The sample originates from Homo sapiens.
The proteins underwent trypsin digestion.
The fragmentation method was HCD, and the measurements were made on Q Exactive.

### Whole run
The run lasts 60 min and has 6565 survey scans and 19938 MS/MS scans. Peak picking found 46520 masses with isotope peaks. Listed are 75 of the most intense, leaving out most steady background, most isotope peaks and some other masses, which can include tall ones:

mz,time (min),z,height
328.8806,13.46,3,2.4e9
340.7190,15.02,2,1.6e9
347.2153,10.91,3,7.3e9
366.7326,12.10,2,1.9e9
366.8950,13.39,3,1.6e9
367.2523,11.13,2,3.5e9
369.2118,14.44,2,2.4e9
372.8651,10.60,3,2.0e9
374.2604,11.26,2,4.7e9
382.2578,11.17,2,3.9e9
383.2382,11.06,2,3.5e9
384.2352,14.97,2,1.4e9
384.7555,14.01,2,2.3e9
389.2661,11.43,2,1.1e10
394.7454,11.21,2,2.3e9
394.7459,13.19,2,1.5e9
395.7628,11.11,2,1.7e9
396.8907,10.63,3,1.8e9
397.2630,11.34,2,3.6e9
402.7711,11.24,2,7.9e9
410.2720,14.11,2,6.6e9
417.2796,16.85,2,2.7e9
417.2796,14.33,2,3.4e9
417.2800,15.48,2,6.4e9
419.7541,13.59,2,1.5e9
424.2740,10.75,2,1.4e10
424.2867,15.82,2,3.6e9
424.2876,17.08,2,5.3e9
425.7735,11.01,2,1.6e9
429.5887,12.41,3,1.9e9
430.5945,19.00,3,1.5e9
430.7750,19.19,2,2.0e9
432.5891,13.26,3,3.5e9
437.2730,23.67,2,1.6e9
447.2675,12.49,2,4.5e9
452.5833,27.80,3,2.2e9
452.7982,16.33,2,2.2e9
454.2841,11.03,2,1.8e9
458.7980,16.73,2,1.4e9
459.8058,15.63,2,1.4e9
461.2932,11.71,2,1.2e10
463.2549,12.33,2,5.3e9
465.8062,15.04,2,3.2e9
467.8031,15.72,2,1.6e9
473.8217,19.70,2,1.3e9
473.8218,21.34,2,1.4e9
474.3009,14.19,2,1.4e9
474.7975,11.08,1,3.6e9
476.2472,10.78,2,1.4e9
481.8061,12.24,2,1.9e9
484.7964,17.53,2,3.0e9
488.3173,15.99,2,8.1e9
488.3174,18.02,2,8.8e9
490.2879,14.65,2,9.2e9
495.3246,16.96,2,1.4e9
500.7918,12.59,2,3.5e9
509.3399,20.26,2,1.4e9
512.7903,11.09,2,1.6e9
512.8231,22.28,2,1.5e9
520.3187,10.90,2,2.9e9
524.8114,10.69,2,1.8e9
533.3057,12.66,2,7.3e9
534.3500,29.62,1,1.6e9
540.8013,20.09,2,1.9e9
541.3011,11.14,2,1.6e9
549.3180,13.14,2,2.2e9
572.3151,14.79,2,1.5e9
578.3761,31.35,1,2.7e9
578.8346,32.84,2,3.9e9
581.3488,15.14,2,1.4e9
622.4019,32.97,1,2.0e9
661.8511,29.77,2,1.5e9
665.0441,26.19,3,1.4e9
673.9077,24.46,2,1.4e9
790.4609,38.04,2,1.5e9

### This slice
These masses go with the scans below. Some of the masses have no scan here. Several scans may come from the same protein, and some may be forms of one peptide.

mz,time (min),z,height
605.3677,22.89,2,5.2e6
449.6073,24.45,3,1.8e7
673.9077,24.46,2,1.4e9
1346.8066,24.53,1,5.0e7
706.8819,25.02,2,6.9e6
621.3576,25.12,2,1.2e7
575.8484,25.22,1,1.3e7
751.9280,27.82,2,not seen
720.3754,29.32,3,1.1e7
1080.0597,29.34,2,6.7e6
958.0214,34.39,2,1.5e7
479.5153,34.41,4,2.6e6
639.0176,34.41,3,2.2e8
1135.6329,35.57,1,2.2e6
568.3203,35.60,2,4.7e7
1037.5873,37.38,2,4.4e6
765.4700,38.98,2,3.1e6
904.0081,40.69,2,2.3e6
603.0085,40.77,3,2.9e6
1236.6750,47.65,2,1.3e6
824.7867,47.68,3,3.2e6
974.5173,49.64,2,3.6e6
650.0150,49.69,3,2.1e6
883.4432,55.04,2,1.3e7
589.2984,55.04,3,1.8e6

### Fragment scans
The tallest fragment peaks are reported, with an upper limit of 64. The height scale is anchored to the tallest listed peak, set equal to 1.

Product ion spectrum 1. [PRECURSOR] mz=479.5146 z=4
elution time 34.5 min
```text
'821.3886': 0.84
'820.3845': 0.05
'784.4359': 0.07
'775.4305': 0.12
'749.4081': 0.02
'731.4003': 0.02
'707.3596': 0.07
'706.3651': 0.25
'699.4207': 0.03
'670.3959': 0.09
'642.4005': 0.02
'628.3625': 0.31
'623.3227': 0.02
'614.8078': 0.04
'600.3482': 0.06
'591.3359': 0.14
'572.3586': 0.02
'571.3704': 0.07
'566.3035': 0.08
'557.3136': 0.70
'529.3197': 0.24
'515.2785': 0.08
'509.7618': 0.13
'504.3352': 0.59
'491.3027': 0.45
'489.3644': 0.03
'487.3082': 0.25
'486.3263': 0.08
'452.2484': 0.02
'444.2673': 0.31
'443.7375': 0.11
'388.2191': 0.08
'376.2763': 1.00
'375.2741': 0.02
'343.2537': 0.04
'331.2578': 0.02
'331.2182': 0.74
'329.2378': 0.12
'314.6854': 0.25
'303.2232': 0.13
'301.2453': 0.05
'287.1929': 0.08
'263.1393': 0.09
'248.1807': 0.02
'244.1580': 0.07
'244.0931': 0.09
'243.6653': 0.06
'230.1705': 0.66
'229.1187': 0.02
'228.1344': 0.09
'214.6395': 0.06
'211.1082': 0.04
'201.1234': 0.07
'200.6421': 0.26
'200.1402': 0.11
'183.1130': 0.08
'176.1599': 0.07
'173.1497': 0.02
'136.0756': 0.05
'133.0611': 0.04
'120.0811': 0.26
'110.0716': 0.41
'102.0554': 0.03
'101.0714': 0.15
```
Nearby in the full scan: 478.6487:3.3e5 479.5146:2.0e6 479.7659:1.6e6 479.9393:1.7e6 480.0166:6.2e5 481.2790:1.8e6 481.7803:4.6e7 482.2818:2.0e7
Peaks accounted for: 376.2763 y1 +K[TMT6plex], 491.3027 y2 +D, 628.3625 y3 +H, 314.6854 y3^2, 775.4305 y4 +F, 388.2191 y4^2, 452.2484 y5^2 +Q, 509.7618 y6^2 +D, 566.3035 y7^2 +L, 623.3227 y8^2 +N, 331.2182 b1 +[TMT6plex]-T, 557.3136 b3 +PE, 670.3959 b4 +L, 784.4359 b5 +N, 443.7375 y5-NH3^2, 614.8078 y8-NH3^2, 303.2232 a1, 529.3197 a3, 642.4005 a4, 200.1402 internal LN-CO, 201.1234 internal LD-CO, 228.1344 internal LN, 229.1187 internal LD, 244.0931 internal DQ, 101.0714 imm Q, 102.0554 imm E, 110.0716 imm H, 120.0811 imm F, 230.1705 whole tag
Likeliest peptide: [TMT6plex]-TPELNLDQFHDK[TMT6plex], 99%

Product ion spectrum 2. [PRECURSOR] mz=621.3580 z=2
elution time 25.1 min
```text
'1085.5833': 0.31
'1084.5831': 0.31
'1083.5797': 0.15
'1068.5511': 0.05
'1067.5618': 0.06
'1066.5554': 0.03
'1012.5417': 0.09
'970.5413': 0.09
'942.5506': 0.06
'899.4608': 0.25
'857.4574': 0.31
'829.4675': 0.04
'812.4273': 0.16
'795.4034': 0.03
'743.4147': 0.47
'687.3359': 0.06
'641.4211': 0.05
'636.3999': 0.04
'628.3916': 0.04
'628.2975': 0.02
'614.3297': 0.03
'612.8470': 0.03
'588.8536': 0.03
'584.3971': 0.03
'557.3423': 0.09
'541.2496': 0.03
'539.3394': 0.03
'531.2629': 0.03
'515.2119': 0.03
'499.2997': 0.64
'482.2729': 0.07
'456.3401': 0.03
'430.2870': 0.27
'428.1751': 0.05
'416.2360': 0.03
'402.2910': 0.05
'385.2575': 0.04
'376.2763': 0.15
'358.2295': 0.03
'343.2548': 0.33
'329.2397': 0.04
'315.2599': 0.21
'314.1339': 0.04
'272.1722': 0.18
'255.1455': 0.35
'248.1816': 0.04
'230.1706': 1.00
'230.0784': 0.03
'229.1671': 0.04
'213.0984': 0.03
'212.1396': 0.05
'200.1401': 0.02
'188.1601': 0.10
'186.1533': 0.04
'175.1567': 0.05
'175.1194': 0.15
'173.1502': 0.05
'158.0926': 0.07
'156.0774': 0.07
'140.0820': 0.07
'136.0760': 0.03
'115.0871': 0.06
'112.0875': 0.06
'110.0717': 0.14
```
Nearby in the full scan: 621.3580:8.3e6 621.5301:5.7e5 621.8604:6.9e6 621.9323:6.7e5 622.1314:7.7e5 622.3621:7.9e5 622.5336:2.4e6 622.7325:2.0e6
Peaks accounted for: 175.1194 y1 +R, 272.1722 y2 +P, 385.2575 y3 +L, 499.2997 y4 +N, 614.3297 y5 +D, 812.4273 y7 +PT, 899.4608 y8 +S, 343.2548 b1 +[TMT6plex]-L, 430.2870 b2 +S, 628.3916 b4 +PT, 743.4147 b5 +D, 857.4574 b6 +N, 970.5413 b7 +L, 158.0926 y1-NH3, 255.1455 y2-NH3, 482.2729 y4-NH3, 795.4034 y7-NH3, 315.2599 a1, 402.2910 a2, 829.4675 a6, 942.5506 a7, 612.8470 parent-NH3^2, 230.0784 internal DN, 314.1339 internal PTD, 428.1751 internal PTDN, 112.0875 imm R-NH3, 230.1706 whole tag
Likeliest peptide: [TMT6plex]-LSPTDNLPR, 99%

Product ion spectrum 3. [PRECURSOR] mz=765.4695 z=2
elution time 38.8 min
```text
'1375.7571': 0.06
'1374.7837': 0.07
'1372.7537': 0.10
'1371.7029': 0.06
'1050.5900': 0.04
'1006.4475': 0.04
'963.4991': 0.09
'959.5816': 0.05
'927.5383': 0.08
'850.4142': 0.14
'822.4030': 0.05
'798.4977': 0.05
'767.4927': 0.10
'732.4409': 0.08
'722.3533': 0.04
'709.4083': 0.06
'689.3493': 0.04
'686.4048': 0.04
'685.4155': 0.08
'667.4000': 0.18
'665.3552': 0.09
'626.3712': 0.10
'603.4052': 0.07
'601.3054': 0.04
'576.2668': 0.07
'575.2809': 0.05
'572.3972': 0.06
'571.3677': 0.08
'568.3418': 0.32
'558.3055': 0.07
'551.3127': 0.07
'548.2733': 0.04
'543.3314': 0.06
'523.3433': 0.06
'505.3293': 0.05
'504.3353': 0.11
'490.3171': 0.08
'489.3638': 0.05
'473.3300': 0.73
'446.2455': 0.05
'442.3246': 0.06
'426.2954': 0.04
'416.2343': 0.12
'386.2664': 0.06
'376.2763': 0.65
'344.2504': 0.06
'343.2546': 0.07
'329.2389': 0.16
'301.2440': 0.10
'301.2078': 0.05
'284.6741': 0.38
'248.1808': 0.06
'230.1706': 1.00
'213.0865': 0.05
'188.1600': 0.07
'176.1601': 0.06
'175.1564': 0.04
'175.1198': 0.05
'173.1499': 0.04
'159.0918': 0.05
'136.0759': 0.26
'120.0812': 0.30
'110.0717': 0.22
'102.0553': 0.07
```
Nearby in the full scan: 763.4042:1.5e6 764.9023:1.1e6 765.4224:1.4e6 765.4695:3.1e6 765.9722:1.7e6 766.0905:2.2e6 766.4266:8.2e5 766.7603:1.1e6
Peaks accounted for: 376.2763 y1 +K[TMT6plex], 490.3171 y2 +N, 603.4052 y3 +L, 732.4409 y4 +E, 959.5816 y6 +NI, 329.2389 b1 +[TMT6plex]-V, 442.3246 b2 +L, 571.3677 b3 +E, 685.4155 b4 +N, 798.4977 b5 +I, 927.5383 b6 +E, 667.4000 b4-H2O, 301.2440 a1, 102.0553 imm E, 230.1706 whole tag
Likeliest peptide: [TMT6plex]-VLENIELNK[TMT6plex], 99%

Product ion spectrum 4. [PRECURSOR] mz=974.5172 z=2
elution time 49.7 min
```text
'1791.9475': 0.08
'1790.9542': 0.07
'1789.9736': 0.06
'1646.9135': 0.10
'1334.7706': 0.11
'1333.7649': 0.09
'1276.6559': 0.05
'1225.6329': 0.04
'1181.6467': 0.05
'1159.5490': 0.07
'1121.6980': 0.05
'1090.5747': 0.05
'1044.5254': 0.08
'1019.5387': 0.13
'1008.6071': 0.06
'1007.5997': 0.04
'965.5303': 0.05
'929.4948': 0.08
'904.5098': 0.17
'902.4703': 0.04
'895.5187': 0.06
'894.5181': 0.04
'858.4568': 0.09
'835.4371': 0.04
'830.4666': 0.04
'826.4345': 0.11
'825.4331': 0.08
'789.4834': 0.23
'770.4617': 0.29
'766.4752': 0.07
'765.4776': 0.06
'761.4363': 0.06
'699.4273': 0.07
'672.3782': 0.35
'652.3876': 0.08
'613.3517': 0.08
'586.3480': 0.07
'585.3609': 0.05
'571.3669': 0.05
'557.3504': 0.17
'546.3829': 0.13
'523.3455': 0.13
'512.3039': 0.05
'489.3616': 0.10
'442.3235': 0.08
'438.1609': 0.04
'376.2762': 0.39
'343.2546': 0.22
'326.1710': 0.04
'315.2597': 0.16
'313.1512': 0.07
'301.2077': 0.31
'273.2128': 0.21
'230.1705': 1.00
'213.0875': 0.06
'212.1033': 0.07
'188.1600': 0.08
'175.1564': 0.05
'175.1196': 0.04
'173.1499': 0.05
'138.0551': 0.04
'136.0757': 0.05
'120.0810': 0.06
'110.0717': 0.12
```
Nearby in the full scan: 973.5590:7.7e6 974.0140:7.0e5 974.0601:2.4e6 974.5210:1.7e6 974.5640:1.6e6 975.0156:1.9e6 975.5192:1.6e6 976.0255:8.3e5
Peaks accounted for: 376.2762 y1 +K[TMT6plex], 489.3616 y2 +L, 546.3829 y3 +G, 789.4834 y5 +GW, 904.5098 y6 +D, 1019.5387 y7 +N[Deamidated], 1090.5747 y8 +A, 1276.6559 y9 +W, 343.2546 b1 +[TMT6plex]-I, 442.3235 b2 +V, 557.3504 b3 +D, 672.3782 b4 +D, 858.4568 b5 +W, 929.4948 b6 +A, 1044.5254 b7 +N[Deamidated], 1159.5490 b8 +D, 315.2597 a1, 830.4666 a5, 230.1705 whole tag
Likeliest peptide: [TMT6plex]-IVDDWAN[Deamidated]DGWGLK[TMT6plex], 99%

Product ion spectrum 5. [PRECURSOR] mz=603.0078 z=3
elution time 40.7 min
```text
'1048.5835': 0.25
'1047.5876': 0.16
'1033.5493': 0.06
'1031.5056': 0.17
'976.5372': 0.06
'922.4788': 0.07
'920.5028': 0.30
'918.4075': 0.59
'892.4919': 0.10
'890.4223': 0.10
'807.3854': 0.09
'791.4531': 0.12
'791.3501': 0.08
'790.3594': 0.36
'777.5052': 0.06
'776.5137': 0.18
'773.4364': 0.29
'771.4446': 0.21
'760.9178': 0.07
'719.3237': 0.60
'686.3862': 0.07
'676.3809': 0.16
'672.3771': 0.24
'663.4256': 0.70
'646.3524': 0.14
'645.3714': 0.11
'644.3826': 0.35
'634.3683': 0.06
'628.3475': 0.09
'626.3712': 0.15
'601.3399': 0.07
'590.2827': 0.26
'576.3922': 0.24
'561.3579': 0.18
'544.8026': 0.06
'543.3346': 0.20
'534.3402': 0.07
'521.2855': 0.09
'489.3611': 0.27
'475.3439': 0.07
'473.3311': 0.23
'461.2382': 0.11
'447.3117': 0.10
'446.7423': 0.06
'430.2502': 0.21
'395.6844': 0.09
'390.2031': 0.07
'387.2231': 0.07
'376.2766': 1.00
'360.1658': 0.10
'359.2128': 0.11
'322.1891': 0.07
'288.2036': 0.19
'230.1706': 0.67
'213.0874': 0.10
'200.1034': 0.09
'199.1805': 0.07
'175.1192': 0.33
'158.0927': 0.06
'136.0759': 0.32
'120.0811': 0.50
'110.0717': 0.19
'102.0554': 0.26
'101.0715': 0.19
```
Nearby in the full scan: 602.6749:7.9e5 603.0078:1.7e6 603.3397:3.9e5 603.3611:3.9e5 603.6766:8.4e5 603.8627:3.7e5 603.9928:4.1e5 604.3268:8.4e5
Peaks accounted for: 376.2766 y1 +K[TMT6plex], 489.3611 y2 +L, 576.3922 y3 +S, 663.4256 y4 +S, 776.5137 y5 +I, 390.2031 b1 +[TMT6plex]-C[Carbamidomethyl], 461.2382 b2 +A, 590.2827 b3 +E, 719.3237 b4 +E, 790.3594 b5 +A, 1031.5056 b7 +QL, 101.0715 imm Q, 102.0554 imm E, 230.1706 whole tag
Likeliest peptide: [TMT6plex]-C[Carbamidomethyl]AEEAQLISSLK[TMT6plex], 99%

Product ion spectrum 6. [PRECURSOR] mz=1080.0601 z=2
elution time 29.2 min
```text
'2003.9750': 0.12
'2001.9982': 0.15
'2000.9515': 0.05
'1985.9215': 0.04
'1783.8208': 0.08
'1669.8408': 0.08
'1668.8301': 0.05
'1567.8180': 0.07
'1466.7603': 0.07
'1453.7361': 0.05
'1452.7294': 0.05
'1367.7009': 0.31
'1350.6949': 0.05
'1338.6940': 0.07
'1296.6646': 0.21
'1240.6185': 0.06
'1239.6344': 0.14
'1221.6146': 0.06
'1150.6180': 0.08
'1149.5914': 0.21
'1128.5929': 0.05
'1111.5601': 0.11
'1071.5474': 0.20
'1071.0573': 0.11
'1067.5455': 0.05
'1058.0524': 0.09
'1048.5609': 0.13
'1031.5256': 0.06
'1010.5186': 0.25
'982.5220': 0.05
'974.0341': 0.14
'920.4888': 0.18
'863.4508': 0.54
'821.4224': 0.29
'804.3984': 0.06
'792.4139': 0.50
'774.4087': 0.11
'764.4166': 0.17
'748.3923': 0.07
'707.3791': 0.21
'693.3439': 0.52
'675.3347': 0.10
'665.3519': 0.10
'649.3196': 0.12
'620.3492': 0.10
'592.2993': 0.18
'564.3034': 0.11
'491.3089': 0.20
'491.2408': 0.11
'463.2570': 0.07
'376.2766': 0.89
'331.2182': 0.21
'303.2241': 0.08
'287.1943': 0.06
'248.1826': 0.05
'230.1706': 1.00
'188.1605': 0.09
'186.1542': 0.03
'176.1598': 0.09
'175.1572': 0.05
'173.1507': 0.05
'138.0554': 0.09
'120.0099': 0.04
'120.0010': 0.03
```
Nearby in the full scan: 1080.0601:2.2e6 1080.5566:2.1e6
Peaks accounted for: 376.2766 y1 +K[TMT6plex], 491.3089 y2 +D, 620.3492 y3 +E, 707.3791 y4 +S, 821.4224 y5 +N, 920.4888 y6 +V, 1149.5914 y8 +TQ, 1296.6646 y9 +F, 1367.7009 y10 +A, 1466.7603 y11 +V, 1567.8180 y12 +T, 331.2182 b1 +[TMT6plex]-T, 592.2993 b3 +C[Carbamidomethyl]T, 693.3439 b4 +T, 792.4139 b5 +V, 863.4508 b6 +A, 1010.5186 b7 +F, 1111.5601 b8 +T, 1239.6344 b9 +Q, 1338.6940 b10 +V, 1452.7294 b11 +N, 1668.8301 b13 +SE, 1783.8208 b14 +D, 804.3984 y5-NH3, 1031.5256 y7-NH3, 675.3347 b4-H2O, 774.4087 b5-H2O, 1221.6146 b9-H2O, 303.2241 a1, 463.2570 a2, 564.3034 a3, 665.3519 a4, 764.4166 a5, 982.5220 a7, 1071.0573 parent-H2O^2, 1071.5474 parent-NH3^2, 230.1706 whole tag, 1453.7361 b11 M+1, 1669.8408 b13 M+1
Likeliest peptide: [TMT6plex]-TC[Carbamidomethyl]TTVAFTQVNSEDK[TMT6plex], 99%

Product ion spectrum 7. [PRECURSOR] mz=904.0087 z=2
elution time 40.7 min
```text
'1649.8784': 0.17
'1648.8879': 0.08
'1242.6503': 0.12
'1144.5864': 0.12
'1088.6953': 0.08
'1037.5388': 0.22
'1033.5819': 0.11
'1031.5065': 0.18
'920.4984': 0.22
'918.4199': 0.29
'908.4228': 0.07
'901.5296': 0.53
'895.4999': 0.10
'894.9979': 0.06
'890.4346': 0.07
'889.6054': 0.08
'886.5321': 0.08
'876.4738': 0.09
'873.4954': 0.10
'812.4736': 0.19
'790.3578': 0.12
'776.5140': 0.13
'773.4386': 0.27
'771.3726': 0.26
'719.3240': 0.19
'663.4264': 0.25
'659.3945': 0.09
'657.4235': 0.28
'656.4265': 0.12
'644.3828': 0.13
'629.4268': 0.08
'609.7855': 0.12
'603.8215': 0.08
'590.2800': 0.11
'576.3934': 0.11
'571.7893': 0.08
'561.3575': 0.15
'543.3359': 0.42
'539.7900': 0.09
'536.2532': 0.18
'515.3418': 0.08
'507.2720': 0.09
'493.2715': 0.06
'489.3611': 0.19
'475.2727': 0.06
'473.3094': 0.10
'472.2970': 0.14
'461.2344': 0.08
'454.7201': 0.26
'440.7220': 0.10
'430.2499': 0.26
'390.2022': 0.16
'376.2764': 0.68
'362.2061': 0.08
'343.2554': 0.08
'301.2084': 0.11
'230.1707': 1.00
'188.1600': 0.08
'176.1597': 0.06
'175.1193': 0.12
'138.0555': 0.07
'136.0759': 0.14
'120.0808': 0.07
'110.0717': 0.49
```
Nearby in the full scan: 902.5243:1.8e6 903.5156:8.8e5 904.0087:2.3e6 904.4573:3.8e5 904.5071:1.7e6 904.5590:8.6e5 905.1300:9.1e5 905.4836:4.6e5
The same neutral mass as scan 5, in a different charge state and at about the same time. Recurring here: that scan's b4, b5, b7, y1, y2, y3, y4 and y5.
Peaks accounted for: 376.2764 y1 +K[TMT6plex], 489.3611 y2 +L, 576.3934 y3 +S, 663.4264 y4 +S, 776.5140 y5 +I, 1088.6953 y8 +AQL, 390.2022 b1 +[TMT6plex]-C[Carbamidomethyl], 461.2344 b2 +A, 590.2800 b3 +E, 719.3240 b4 +E, 790.3578 b5 +A, 918.4199 b6 +Q, 1031.5065 b7 +L, 1144.5864 b8 +I, 362.2061 a1, 894.9979 parent-H2O^2, 895.4999 parent-NH3^2, 230.1707 whole tag
Likeliest peptide: [TMT6plex]-C[Carbamidomethyl]AEEAQLISSLK[TMT6plex], 99%

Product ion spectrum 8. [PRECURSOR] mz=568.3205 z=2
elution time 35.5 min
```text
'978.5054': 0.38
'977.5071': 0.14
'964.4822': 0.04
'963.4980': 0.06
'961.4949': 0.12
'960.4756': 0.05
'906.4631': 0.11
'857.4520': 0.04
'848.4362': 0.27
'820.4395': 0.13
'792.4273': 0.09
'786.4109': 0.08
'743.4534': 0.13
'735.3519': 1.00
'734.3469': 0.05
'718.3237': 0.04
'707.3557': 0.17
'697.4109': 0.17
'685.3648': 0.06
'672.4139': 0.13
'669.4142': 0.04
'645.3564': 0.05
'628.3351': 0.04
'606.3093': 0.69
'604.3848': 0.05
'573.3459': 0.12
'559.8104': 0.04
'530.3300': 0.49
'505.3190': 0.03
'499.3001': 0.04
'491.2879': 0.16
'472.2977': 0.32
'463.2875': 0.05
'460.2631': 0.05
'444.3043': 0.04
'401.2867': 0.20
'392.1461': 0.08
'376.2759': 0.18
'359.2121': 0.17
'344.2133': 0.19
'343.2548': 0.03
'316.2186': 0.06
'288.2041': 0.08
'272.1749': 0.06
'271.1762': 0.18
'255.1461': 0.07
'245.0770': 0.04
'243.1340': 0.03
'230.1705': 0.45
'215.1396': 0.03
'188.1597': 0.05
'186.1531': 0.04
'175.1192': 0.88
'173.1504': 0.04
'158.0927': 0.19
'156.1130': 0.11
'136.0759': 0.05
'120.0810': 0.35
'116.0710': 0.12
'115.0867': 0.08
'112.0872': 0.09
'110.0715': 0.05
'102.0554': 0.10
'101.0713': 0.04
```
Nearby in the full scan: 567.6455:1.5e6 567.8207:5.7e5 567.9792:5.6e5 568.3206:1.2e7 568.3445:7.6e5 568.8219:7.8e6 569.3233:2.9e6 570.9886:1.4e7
Peaks accounted for: 175.1192 y1 +R, 288.2041 y2 +L, 401.2867 y3 +I, 530.3300 y4 +E, 645.3564 y5 +D, 792.4273 y6 +F, 344.2133 b1 +[TMT6plex]-N, 606.3093 b3 +FD, 735.3519 b4 +E, 848.4362 b5 +I, 158.0927 y1-NH3, 271.1762 y2-NH3, 628.3351 y5-NH3, 718.3237 b4-NH3, 316.2186 a1, 463.2875 a2, 707.3557 a4, 820.4395 a5, 559.8104 parent-NH3^2, 215.1396 internal EI-CO, 243.1340 internal EI, 245.0770 internal DE, 392.1461 internal FDE, 102.0554 imm E, 112.0872 imm R-NH3, 120.0810 imm F, 230.1705 whole tag
Likeliest peptide: [TMT6plex]-NFDEILR, 99%

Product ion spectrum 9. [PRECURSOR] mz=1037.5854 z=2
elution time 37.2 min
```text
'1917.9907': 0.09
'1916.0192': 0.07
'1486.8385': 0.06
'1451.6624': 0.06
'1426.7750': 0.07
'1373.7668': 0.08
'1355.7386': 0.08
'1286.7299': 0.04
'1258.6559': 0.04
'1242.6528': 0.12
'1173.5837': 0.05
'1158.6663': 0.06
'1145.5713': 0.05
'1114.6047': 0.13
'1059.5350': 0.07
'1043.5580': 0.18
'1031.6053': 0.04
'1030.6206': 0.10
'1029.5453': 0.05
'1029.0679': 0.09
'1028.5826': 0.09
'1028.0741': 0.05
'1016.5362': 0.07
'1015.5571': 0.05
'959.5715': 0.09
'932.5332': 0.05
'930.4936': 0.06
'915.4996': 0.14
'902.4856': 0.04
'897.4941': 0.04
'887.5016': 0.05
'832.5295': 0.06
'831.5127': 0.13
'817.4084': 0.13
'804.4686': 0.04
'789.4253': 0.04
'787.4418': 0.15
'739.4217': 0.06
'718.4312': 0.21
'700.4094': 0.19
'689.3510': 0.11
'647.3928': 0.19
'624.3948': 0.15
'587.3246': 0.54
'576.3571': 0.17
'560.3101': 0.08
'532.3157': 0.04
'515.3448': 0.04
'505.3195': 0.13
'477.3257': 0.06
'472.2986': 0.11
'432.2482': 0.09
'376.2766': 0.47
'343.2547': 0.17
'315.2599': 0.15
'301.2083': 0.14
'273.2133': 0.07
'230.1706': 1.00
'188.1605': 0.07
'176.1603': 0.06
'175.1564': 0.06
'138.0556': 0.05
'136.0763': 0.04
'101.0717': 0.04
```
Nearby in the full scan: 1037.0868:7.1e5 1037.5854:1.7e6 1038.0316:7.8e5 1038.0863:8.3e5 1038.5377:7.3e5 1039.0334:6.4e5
Peaks accounted for: 376.2766 y1 +K[TMT6plex], 505.3195 y2 +E, 576.3571 y3 +A, 647.3928 y4 +A, 718.4312 y5 +A, 831.5127 y6 +L, 959.5715 y7 +Q, 1030.6206 y8 +A, 1158.6663 y9 +Q, 1286.7299 y10 +Q, 1373.7668 y11 +S, 1486.8385 y12 +L, 343.2547 b1 +[TMT6plex]-I, 472.2986 b2 +E, 587.3246 b3 +D, 700.4094 b4 +L, 787.4418 b5 +S, 915.4996 b6 +Q, 1043.5580 b7 +Q, 1114.6047 b8 +A, 1242.6528 b9 +Q, 1355.7386 b10 +L, 1426.7750 b11 +A, 897.4941 b6-H2O, 315.2599 a1, 887.5016 a6, 1015.5571 a7, 1028.0741 parent-H2O^2, 101.0717 imm Q, 230.1706 whole tag, 1028.5826 parent-H2O^2 M+1
Likeliest peptide: [TMT6plex]-IEDLSQQAQLAAAEK[TMT6plex] via the M+1 peak, 90%

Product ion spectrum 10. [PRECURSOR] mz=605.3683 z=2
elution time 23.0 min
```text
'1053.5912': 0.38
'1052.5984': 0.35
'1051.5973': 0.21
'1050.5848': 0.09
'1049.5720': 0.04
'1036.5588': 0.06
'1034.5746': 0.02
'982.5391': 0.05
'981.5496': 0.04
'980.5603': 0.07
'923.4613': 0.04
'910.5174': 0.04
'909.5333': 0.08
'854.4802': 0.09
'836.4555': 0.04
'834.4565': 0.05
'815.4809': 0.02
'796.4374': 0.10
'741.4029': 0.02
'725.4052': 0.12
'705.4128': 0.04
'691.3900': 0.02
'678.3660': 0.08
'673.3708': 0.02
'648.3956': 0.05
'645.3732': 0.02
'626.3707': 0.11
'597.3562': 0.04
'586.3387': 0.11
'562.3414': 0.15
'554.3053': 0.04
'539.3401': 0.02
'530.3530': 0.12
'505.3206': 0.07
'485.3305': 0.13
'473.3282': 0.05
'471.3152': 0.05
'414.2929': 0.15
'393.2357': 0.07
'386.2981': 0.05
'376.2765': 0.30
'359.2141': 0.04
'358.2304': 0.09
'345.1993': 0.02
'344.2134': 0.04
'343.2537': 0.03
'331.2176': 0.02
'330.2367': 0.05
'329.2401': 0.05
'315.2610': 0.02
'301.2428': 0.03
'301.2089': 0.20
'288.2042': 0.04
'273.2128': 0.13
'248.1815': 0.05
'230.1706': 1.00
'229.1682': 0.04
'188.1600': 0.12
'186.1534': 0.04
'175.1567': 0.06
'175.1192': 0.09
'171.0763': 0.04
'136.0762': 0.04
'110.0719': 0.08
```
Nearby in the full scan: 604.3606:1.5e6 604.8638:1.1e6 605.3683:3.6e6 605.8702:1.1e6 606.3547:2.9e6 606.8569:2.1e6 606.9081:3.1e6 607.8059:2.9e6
Peaks accounted for: 376.2765 y1 +K[TMT6plex], 505.3206 y2 +E, 562.3414 y3 +G, 725.4052 y4 +Y, 796.4374 y5 +A, 909.5333 y6 +L, 301.2089 b1 +[TMT6plex]-A, 414.2929 b2 +L, 485.3305 b3 +A, 648.3956 b4 +Y, 705.4128 b5 +G, 834.4565 b6 +E, 273.2128 a1, 386.2981 a2, 136.0762 imm Y, 230.1706 whole tag
Likeliest peptide: [TMT6plex]-ALAYGEK[TMT6plex], 99%

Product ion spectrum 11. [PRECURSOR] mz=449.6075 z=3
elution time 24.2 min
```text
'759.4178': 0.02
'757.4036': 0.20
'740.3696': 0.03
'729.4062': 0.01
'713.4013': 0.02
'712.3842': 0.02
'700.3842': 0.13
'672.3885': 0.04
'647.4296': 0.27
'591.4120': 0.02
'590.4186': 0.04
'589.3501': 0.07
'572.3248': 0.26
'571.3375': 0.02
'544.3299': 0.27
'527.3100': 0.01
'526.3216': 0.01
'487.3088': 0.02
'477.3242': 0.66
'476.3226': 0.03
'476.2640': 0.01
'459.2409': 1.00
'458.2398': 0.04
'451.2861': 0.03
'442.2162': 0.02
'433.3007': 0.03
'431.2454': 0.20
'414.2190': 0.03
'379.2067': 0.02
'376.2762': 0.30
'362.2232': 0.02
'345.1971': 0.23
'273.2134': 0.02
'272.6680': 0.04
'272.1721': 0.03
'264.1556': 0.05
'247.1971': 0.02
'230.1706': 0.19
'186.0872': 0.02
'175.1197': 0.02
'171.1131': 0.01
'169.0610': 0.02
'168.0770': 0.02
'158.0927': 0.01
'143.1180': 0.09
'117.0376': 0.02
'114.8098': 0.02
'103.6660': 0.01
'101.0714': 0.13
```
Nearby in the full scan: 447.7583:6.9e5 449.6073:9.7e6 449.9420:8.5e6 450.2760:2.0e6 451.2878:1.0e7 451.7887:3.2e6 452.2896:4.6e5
Peaks accounted for: 376.2762 y1 +K[TMT6plex], 477.3242 y2 +T, 647.4296 y4 +GI, 345.1971 b1 +[TMT6plex]-D, 459.2409 b2 +N, 572.3248 b3 +I, 700.3842 b4 +Q, 757.4036 b5 +G, 442.2162 b2-NH3, 431.2454 a2, 544.3299 a3, 672.3885 a4, 729.4062 a5, 143.1180 internal GI-CO, 158.0927 internal QG-CO, 171.1131 internal GI, 186.0872 internal QG, 101.0714 imm Q, 230.1706 whole tag
Likeliest peptide: [TMT6plex]-DNIQGITK[TMT6plex], 99%

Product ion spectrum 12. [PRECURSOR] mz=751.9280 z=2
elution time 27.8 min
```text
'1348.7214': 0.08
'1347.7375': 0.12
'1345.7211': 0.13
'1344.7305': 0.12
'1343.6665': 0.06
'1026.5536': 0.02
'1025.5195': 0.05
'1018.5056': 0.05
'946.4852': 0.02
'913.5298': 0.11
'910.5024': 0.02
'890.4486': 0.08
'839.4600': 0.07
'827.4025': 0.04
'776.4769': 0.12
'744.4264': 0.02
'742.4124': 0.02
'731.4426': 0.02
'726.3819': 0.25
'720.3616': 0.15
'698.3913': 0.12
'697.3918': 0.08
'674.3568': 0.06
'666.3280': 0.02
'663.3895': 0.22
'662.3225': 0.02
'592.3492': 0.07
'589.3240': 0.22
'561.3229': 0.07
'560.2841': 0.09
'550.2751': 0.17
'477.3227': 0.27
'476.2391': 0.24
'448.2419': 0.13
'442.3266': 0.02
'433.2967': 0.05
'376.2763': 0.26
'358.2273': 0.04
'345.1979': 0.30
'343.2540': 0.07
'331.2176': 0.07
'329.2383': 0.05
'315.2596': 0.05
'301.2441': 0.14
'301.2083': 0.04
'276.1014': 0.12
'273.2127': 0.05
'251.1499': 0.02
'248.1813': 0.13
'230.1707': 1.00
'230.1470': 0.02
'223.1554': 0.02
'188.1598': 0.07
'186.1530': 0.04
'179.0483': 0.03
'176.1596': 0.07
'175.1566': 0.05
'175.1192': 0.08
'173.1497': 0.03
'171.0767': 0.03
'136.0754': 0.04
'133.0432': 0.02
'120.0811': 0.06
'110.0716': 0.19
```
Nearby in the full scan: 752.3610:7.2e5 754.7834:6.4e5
Peaks accounted for: 376.2763 y1 +K[TMT6plex], 477.3227 y2 +T, 592.3492 y3 +D, 663.3895 y4 +A, 776.4769 y5 +I, 913.5298 y6 +H, 345.1979 b1 +[TMT6plex]-D, 476.2391 b2 +M, 589.3240 b3 +I, 726.3819 b4 +H, 839.4600 b5 +I, 910.5024 b6 +A, 1025.5195 b7 +D, 448.2419 a2, 561.3229 a3, 698.3913 a4, 742.4124 parent-H2O^2, 223.1554 internal IH-CO, 251.1499 internal IH, 110.0716 imm H, 230.1707 whole tag
Likeliest peptide: [TMT6plex]-DMIHIADTK[TMT6plex] via the M+1 peak, 99%

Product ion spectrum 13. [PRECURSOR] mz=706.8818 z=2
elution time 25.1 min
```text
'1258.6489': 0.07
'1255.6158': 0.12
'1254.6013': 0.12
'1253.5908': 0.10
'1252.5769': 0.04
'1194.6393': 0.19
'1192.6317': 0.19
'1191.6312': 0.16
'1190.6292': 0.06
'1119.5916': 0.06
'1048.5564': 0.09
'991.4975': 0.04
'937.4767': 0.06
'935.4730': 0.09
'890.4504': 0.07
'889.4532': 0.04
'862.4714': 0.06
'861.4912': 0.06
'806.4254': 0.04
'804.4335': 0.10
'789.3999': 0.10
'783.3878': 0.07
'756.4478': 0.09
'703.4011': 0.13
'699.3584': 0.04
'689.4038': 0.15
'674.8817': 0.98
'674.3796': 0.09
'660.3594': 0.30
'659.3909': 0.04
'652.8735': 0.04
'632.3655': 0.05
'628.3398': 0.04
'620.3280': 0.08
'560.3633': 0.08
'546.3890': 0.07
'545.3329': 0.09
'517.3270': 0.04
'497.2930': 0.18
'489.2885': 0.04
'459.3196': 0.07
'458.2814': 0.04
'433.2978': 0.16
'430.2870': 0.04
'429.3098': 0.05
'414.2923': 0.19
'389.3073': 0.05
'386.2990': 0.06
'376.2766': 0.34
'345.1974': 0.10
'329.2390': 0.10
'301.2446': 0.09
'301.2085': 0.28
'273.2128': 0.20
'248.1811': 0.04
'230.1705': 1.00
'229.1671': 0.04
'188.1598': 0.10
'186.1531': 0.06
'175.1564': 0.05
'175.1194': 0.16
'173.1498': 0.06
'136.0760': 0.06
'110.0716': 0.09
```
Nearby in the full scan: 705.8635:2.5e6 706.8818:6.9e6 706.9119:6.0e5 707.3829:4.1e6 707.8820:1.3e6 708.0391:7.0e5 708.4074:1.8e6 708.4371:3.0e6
Peaks accounted for: 376.2766 y1 +K[TMT6plex], 301.2085 b1 +[TMT6plex]-A, 414.2923 b2 +L, 545.3329 b3 +M, 660.3594 b4 +D, 789.3999 b5 +E, 890.4504 b6 +T, 560.3633 y3-CH4SO, 689.4038 y4-CH4SO, 804.4335 y5-CH4SO, 935.4730 y6-CH4SO, 1048.5564 y7-CH4SO, 273.2128 a1, 386.2990 a2, 632.3655 a4, 674.8817 parent-CH4SO^2, 230.1705 whole tag
Likeliest peptide: [TMT6plex]-ALMDETM[Oxidation]K[TMT6plex], 99%

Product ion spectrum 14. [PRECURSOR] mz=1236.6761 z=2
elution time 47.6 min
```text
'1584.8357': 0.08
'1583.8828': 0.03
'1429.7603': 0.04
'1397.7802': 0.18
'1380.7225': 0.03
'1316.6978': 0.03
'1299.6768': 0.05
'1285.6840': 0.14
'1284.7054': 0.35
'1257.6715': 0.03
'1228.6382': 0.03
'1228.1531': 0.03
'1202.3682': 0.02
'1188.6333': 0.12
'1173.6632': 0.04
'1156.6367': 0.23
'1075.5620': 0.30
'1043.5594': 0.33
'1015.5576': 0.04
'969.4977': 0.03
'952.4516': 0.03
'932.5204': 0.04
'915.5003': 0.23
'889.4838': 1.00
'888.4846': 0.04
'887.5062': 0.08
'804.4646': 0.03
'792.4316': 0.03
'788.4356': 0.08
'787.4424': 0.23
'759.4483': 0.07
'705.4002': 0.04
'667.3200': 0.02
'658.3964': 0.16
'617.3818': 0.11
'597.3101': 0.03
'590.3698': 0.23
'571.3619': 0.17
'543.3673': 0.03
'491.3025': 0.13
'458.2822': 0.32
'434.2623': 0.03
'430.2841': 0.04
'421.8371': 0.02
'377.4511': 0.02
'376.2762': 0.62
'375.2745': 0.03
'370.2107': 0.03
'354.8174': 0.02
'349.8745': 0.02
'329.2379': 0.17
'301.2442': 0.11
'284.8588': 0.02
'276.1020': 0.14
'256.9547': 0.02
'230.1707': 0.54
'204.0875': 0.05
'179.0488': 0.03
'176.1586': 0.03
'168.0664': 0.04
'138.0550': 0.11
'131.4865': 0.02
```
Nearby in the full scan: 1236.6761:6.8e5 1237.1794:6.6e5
Peaks accounted for: 376.2762 y1 +K[TMT6plex], 491.3025 y2 +D, 590.3698 y3 +V, 705.4002 y4 +D, 792.4316 y5 +S, 889.4838 y6 +P, 1075.5620 y7 +W, 1188.6333 y8 +L, 1316.6978 y9 +Q, 329.2379 b1 +[TMT6plex]-V, 458.2822 b2 +E, 571.3619 b3 +L, 658.3964 b4 +S, 787.4424 b5 +E, 915.5003 b6 +Q, 1043.5594 b7 +Q, 1156.6367 b8 +L, 1284.7054 b9 +Q, 1397.7802 b10 +L, 1583.8828 b11 +W, 1299.6768 y9-NH3, 301.2442 a1, 430.2841 a2, 543.3673 a3, 759.4483 a5, 887.5062 a6, 1015.5576 a7, 1228.1531 parent-NH3^2, 370.2107 internal QQL, 230.1707 whole tag
Likeliest peptide: [TMT6plex]-VELSEQQLQLWPSDVDK[TMT6plex], 99%

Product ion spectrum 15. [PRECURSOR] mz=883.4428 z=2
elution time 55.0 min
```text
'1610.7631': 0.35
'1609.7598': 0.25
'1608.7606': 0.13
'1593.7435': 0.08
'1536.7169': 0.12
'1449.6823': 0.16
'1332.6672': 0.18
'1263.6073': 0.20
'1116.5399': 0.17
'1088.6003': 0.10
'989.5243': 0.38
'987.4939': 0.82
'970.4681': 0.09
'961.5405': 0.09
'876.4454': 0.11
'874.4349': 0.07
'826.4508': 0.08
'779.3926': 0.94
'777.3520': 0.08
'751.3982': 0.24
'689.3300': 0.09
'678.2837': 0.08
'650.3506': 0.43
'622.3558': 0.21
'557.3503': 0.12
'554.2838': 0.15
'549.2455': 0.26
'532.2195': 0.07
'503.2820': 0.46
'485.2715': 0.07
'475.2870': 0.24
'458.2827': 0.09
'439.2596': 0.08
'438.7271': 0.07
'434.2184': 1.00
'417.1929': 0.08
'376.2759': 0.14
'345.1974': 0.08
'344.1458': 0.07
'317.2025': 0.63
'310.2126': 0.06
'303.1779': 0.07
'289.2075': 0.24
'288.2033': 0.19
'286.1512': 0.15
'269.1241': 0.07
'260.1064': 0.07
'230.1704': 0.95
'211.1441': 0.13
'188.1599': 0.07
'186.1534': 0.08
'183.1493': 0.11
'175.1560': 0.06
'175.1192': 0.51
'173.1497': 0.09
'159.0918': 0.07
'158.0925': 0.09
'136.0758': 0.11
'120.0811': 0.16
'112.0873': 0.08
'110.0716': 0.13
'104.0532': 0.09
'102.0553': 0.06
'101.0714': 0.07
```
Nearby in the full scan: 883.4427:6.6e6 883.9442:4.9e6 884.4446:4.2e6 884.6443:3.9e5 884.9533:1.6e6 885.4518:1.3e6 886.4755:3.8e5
Peaks accounted for: 175.1192 y1 +R, 303.1779 y2 +Q, 434.2184 y3 +M, 549.2455 y4 +D, 678.2837 y5 +E, 777.3520 y6 +V, 987.4939 y8 +PL, 1116.5399 y9 +E, 1263.6073 y10 +F, 1449.6823 y11 +W, 317.2025 b1 +[TMT6plex]-S, 503.2820 b2 +W, 650.3506 b3 +F, 779.3926 b4 +E, 876.4454 b5 +P, 989.5243 b6 +L, 1088.6003 b7 +V, 1332.6672 b9 +ED, 158.0925 y1-NH3, 286.1512 y2-NH3, 417.1929 y3-NH3, 532.2195 y4-NH3, 970.4681 y8-NH3, 485.2715 b2-H2O, 289.2075 a1, 475.2870 a2, 622.3558 a3, 751.3982 a4, 961.5405 a6, 874.4349 parent-H2O^2, 183.1493 internal PL-CO, 211.1441 internal PL, 260.1064 internal MQ, 310.2126 internal PLV, 344.1458 internal VED, 554.2838 internal PLVED, 101.0714 imm Q, 102.0553 imm E, 104.0532 imm M, 112.0873 imm R-NH3, 120.0811 imm F, 159.0918 imm W, 230.1704 whole tag
Likeliest peptide: [TMT6plex]-SWFEPLVEDMQR, 99%

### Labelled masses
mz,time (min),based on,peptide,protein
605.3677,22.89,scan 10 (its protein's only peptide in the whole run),[TMT6plex]-ALAYGEK[TMT6plex],SIAE (rests on one peptide)
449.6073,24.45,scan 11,[TMT6plex]-DNIQGITK[TMT6plex],H4C1 (or a close relative)
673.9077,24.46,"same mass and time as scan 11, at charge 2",[TMT6plex]-DNIQGITK[TMT6plex],H4C1 (or a close relative)
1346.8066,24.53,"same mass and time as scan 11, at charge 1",[TMT6plex]-DNIQGITK[TMT6plex],H4C1 (or a close relative)
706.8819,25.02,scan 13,[TMT6plex]-ALMDETM[Oxidation]K[TMT6plex],APOE
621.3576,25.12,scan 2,[TMT6plex]-LSPTDNLPR,CNP
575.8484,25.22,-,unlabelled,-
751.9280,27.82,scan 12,[TMT6plex]-DMIHIADTK[TMT6plex] via the M+1 peak,EIF3L
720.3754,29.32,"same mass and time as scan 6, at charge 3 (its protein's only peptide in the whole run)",[TMT6plex]-TC[Carbamidomethyl]TTVAFTQVNSEDK[TMT6plex],RPL7A (rests on one peptide)
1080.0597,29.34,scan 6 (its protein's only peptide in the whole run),[TMT6plex]-TC[Carbamidomethyl]TTVAFTQVNSEDK[TMT6plex],RPL7A (rests on one peptide)
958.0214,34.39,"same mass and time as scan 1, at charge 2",[TMT6plex]-TPELNLDQFHDK[TMT6plex],CANX
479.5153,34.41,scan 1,[TMT6plex]-TPELNLDQFHDK[TMT6plex],CANX
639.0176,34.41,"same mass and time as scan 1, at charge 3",[TMT6plex]-TPELNLDQFHDK[TMT6plex],CANX
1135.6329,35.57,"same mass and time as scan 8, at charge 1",[TMT6plex]-NFDEILR,PRDX6
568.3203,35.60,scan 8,[TMT6plex]-NFDEILR,PRDX6
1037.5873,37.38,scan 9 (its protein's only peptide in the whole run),[TMT6plex]-IEDLSQQAQLAAAEK[TMT6plex] via the M+1 peak,NACA (rests on one peptide)
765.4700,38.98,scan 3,[TMT6plex]-VLENIELNK[TMT6plex],EIF3L
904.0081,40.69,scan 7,[TMT6plex]-C[Carbamidomethyl]AEEAQLISSLK[TMT6plex],EPS15
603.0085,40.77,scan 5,[TMT6plex]-C[Carbamidomethyl]AEEAQLISSLK[TMT6plex],EPS15
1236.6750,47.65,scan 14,[TMT6plex]-VELSEQQLQLWPSDVDK[TMT6plex],CNP
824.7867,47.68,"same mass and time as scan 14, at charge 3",[TMT6plex]-VELSEQQLQLWPSDVDK[TMT6plex],CNP
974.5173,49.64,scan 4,[TMT6plex]-IVDDWAN[Deamidated]DGWGLK[TMT6plex],CANX
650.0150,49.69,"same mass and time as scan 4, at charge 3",[TMT6plex]-IVDDWAN[Deamidated]DGWGLK[TMT6plex],CANX
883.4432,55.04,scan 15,[TMT6plex]-SWFEPLVEDMQR,APOE
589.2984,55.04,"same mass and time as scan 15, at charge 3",[TMT6plex]-SWFEPLVEDMQR,APOE

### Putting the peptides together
- Scans 1 and 4: 2 peptides of Calnexin (CANX, P27824). These scans cover residues 171-182 and 446-458 of its 592 residues.
- Scans 2 and 14: 2 peptides of 2',3'-cyclic-nucleotide 3'-phosphodiesterase (CNP, P09543). These scans cover residues 300-325 of its 421 residues.
- Scans 3 and 12: 2 peptides of Eukaryotic translation initiation factor 3 subunit L (EIF3L, Q9Y262). These scans cover residues 293-301 and 526-534 of its 564 residues.
- Scans 13 and 15: 2 peptides of Apolipoprotein E (APOE, P02649). These scans cover residues 80-87 and 281-292 of its 317 residues.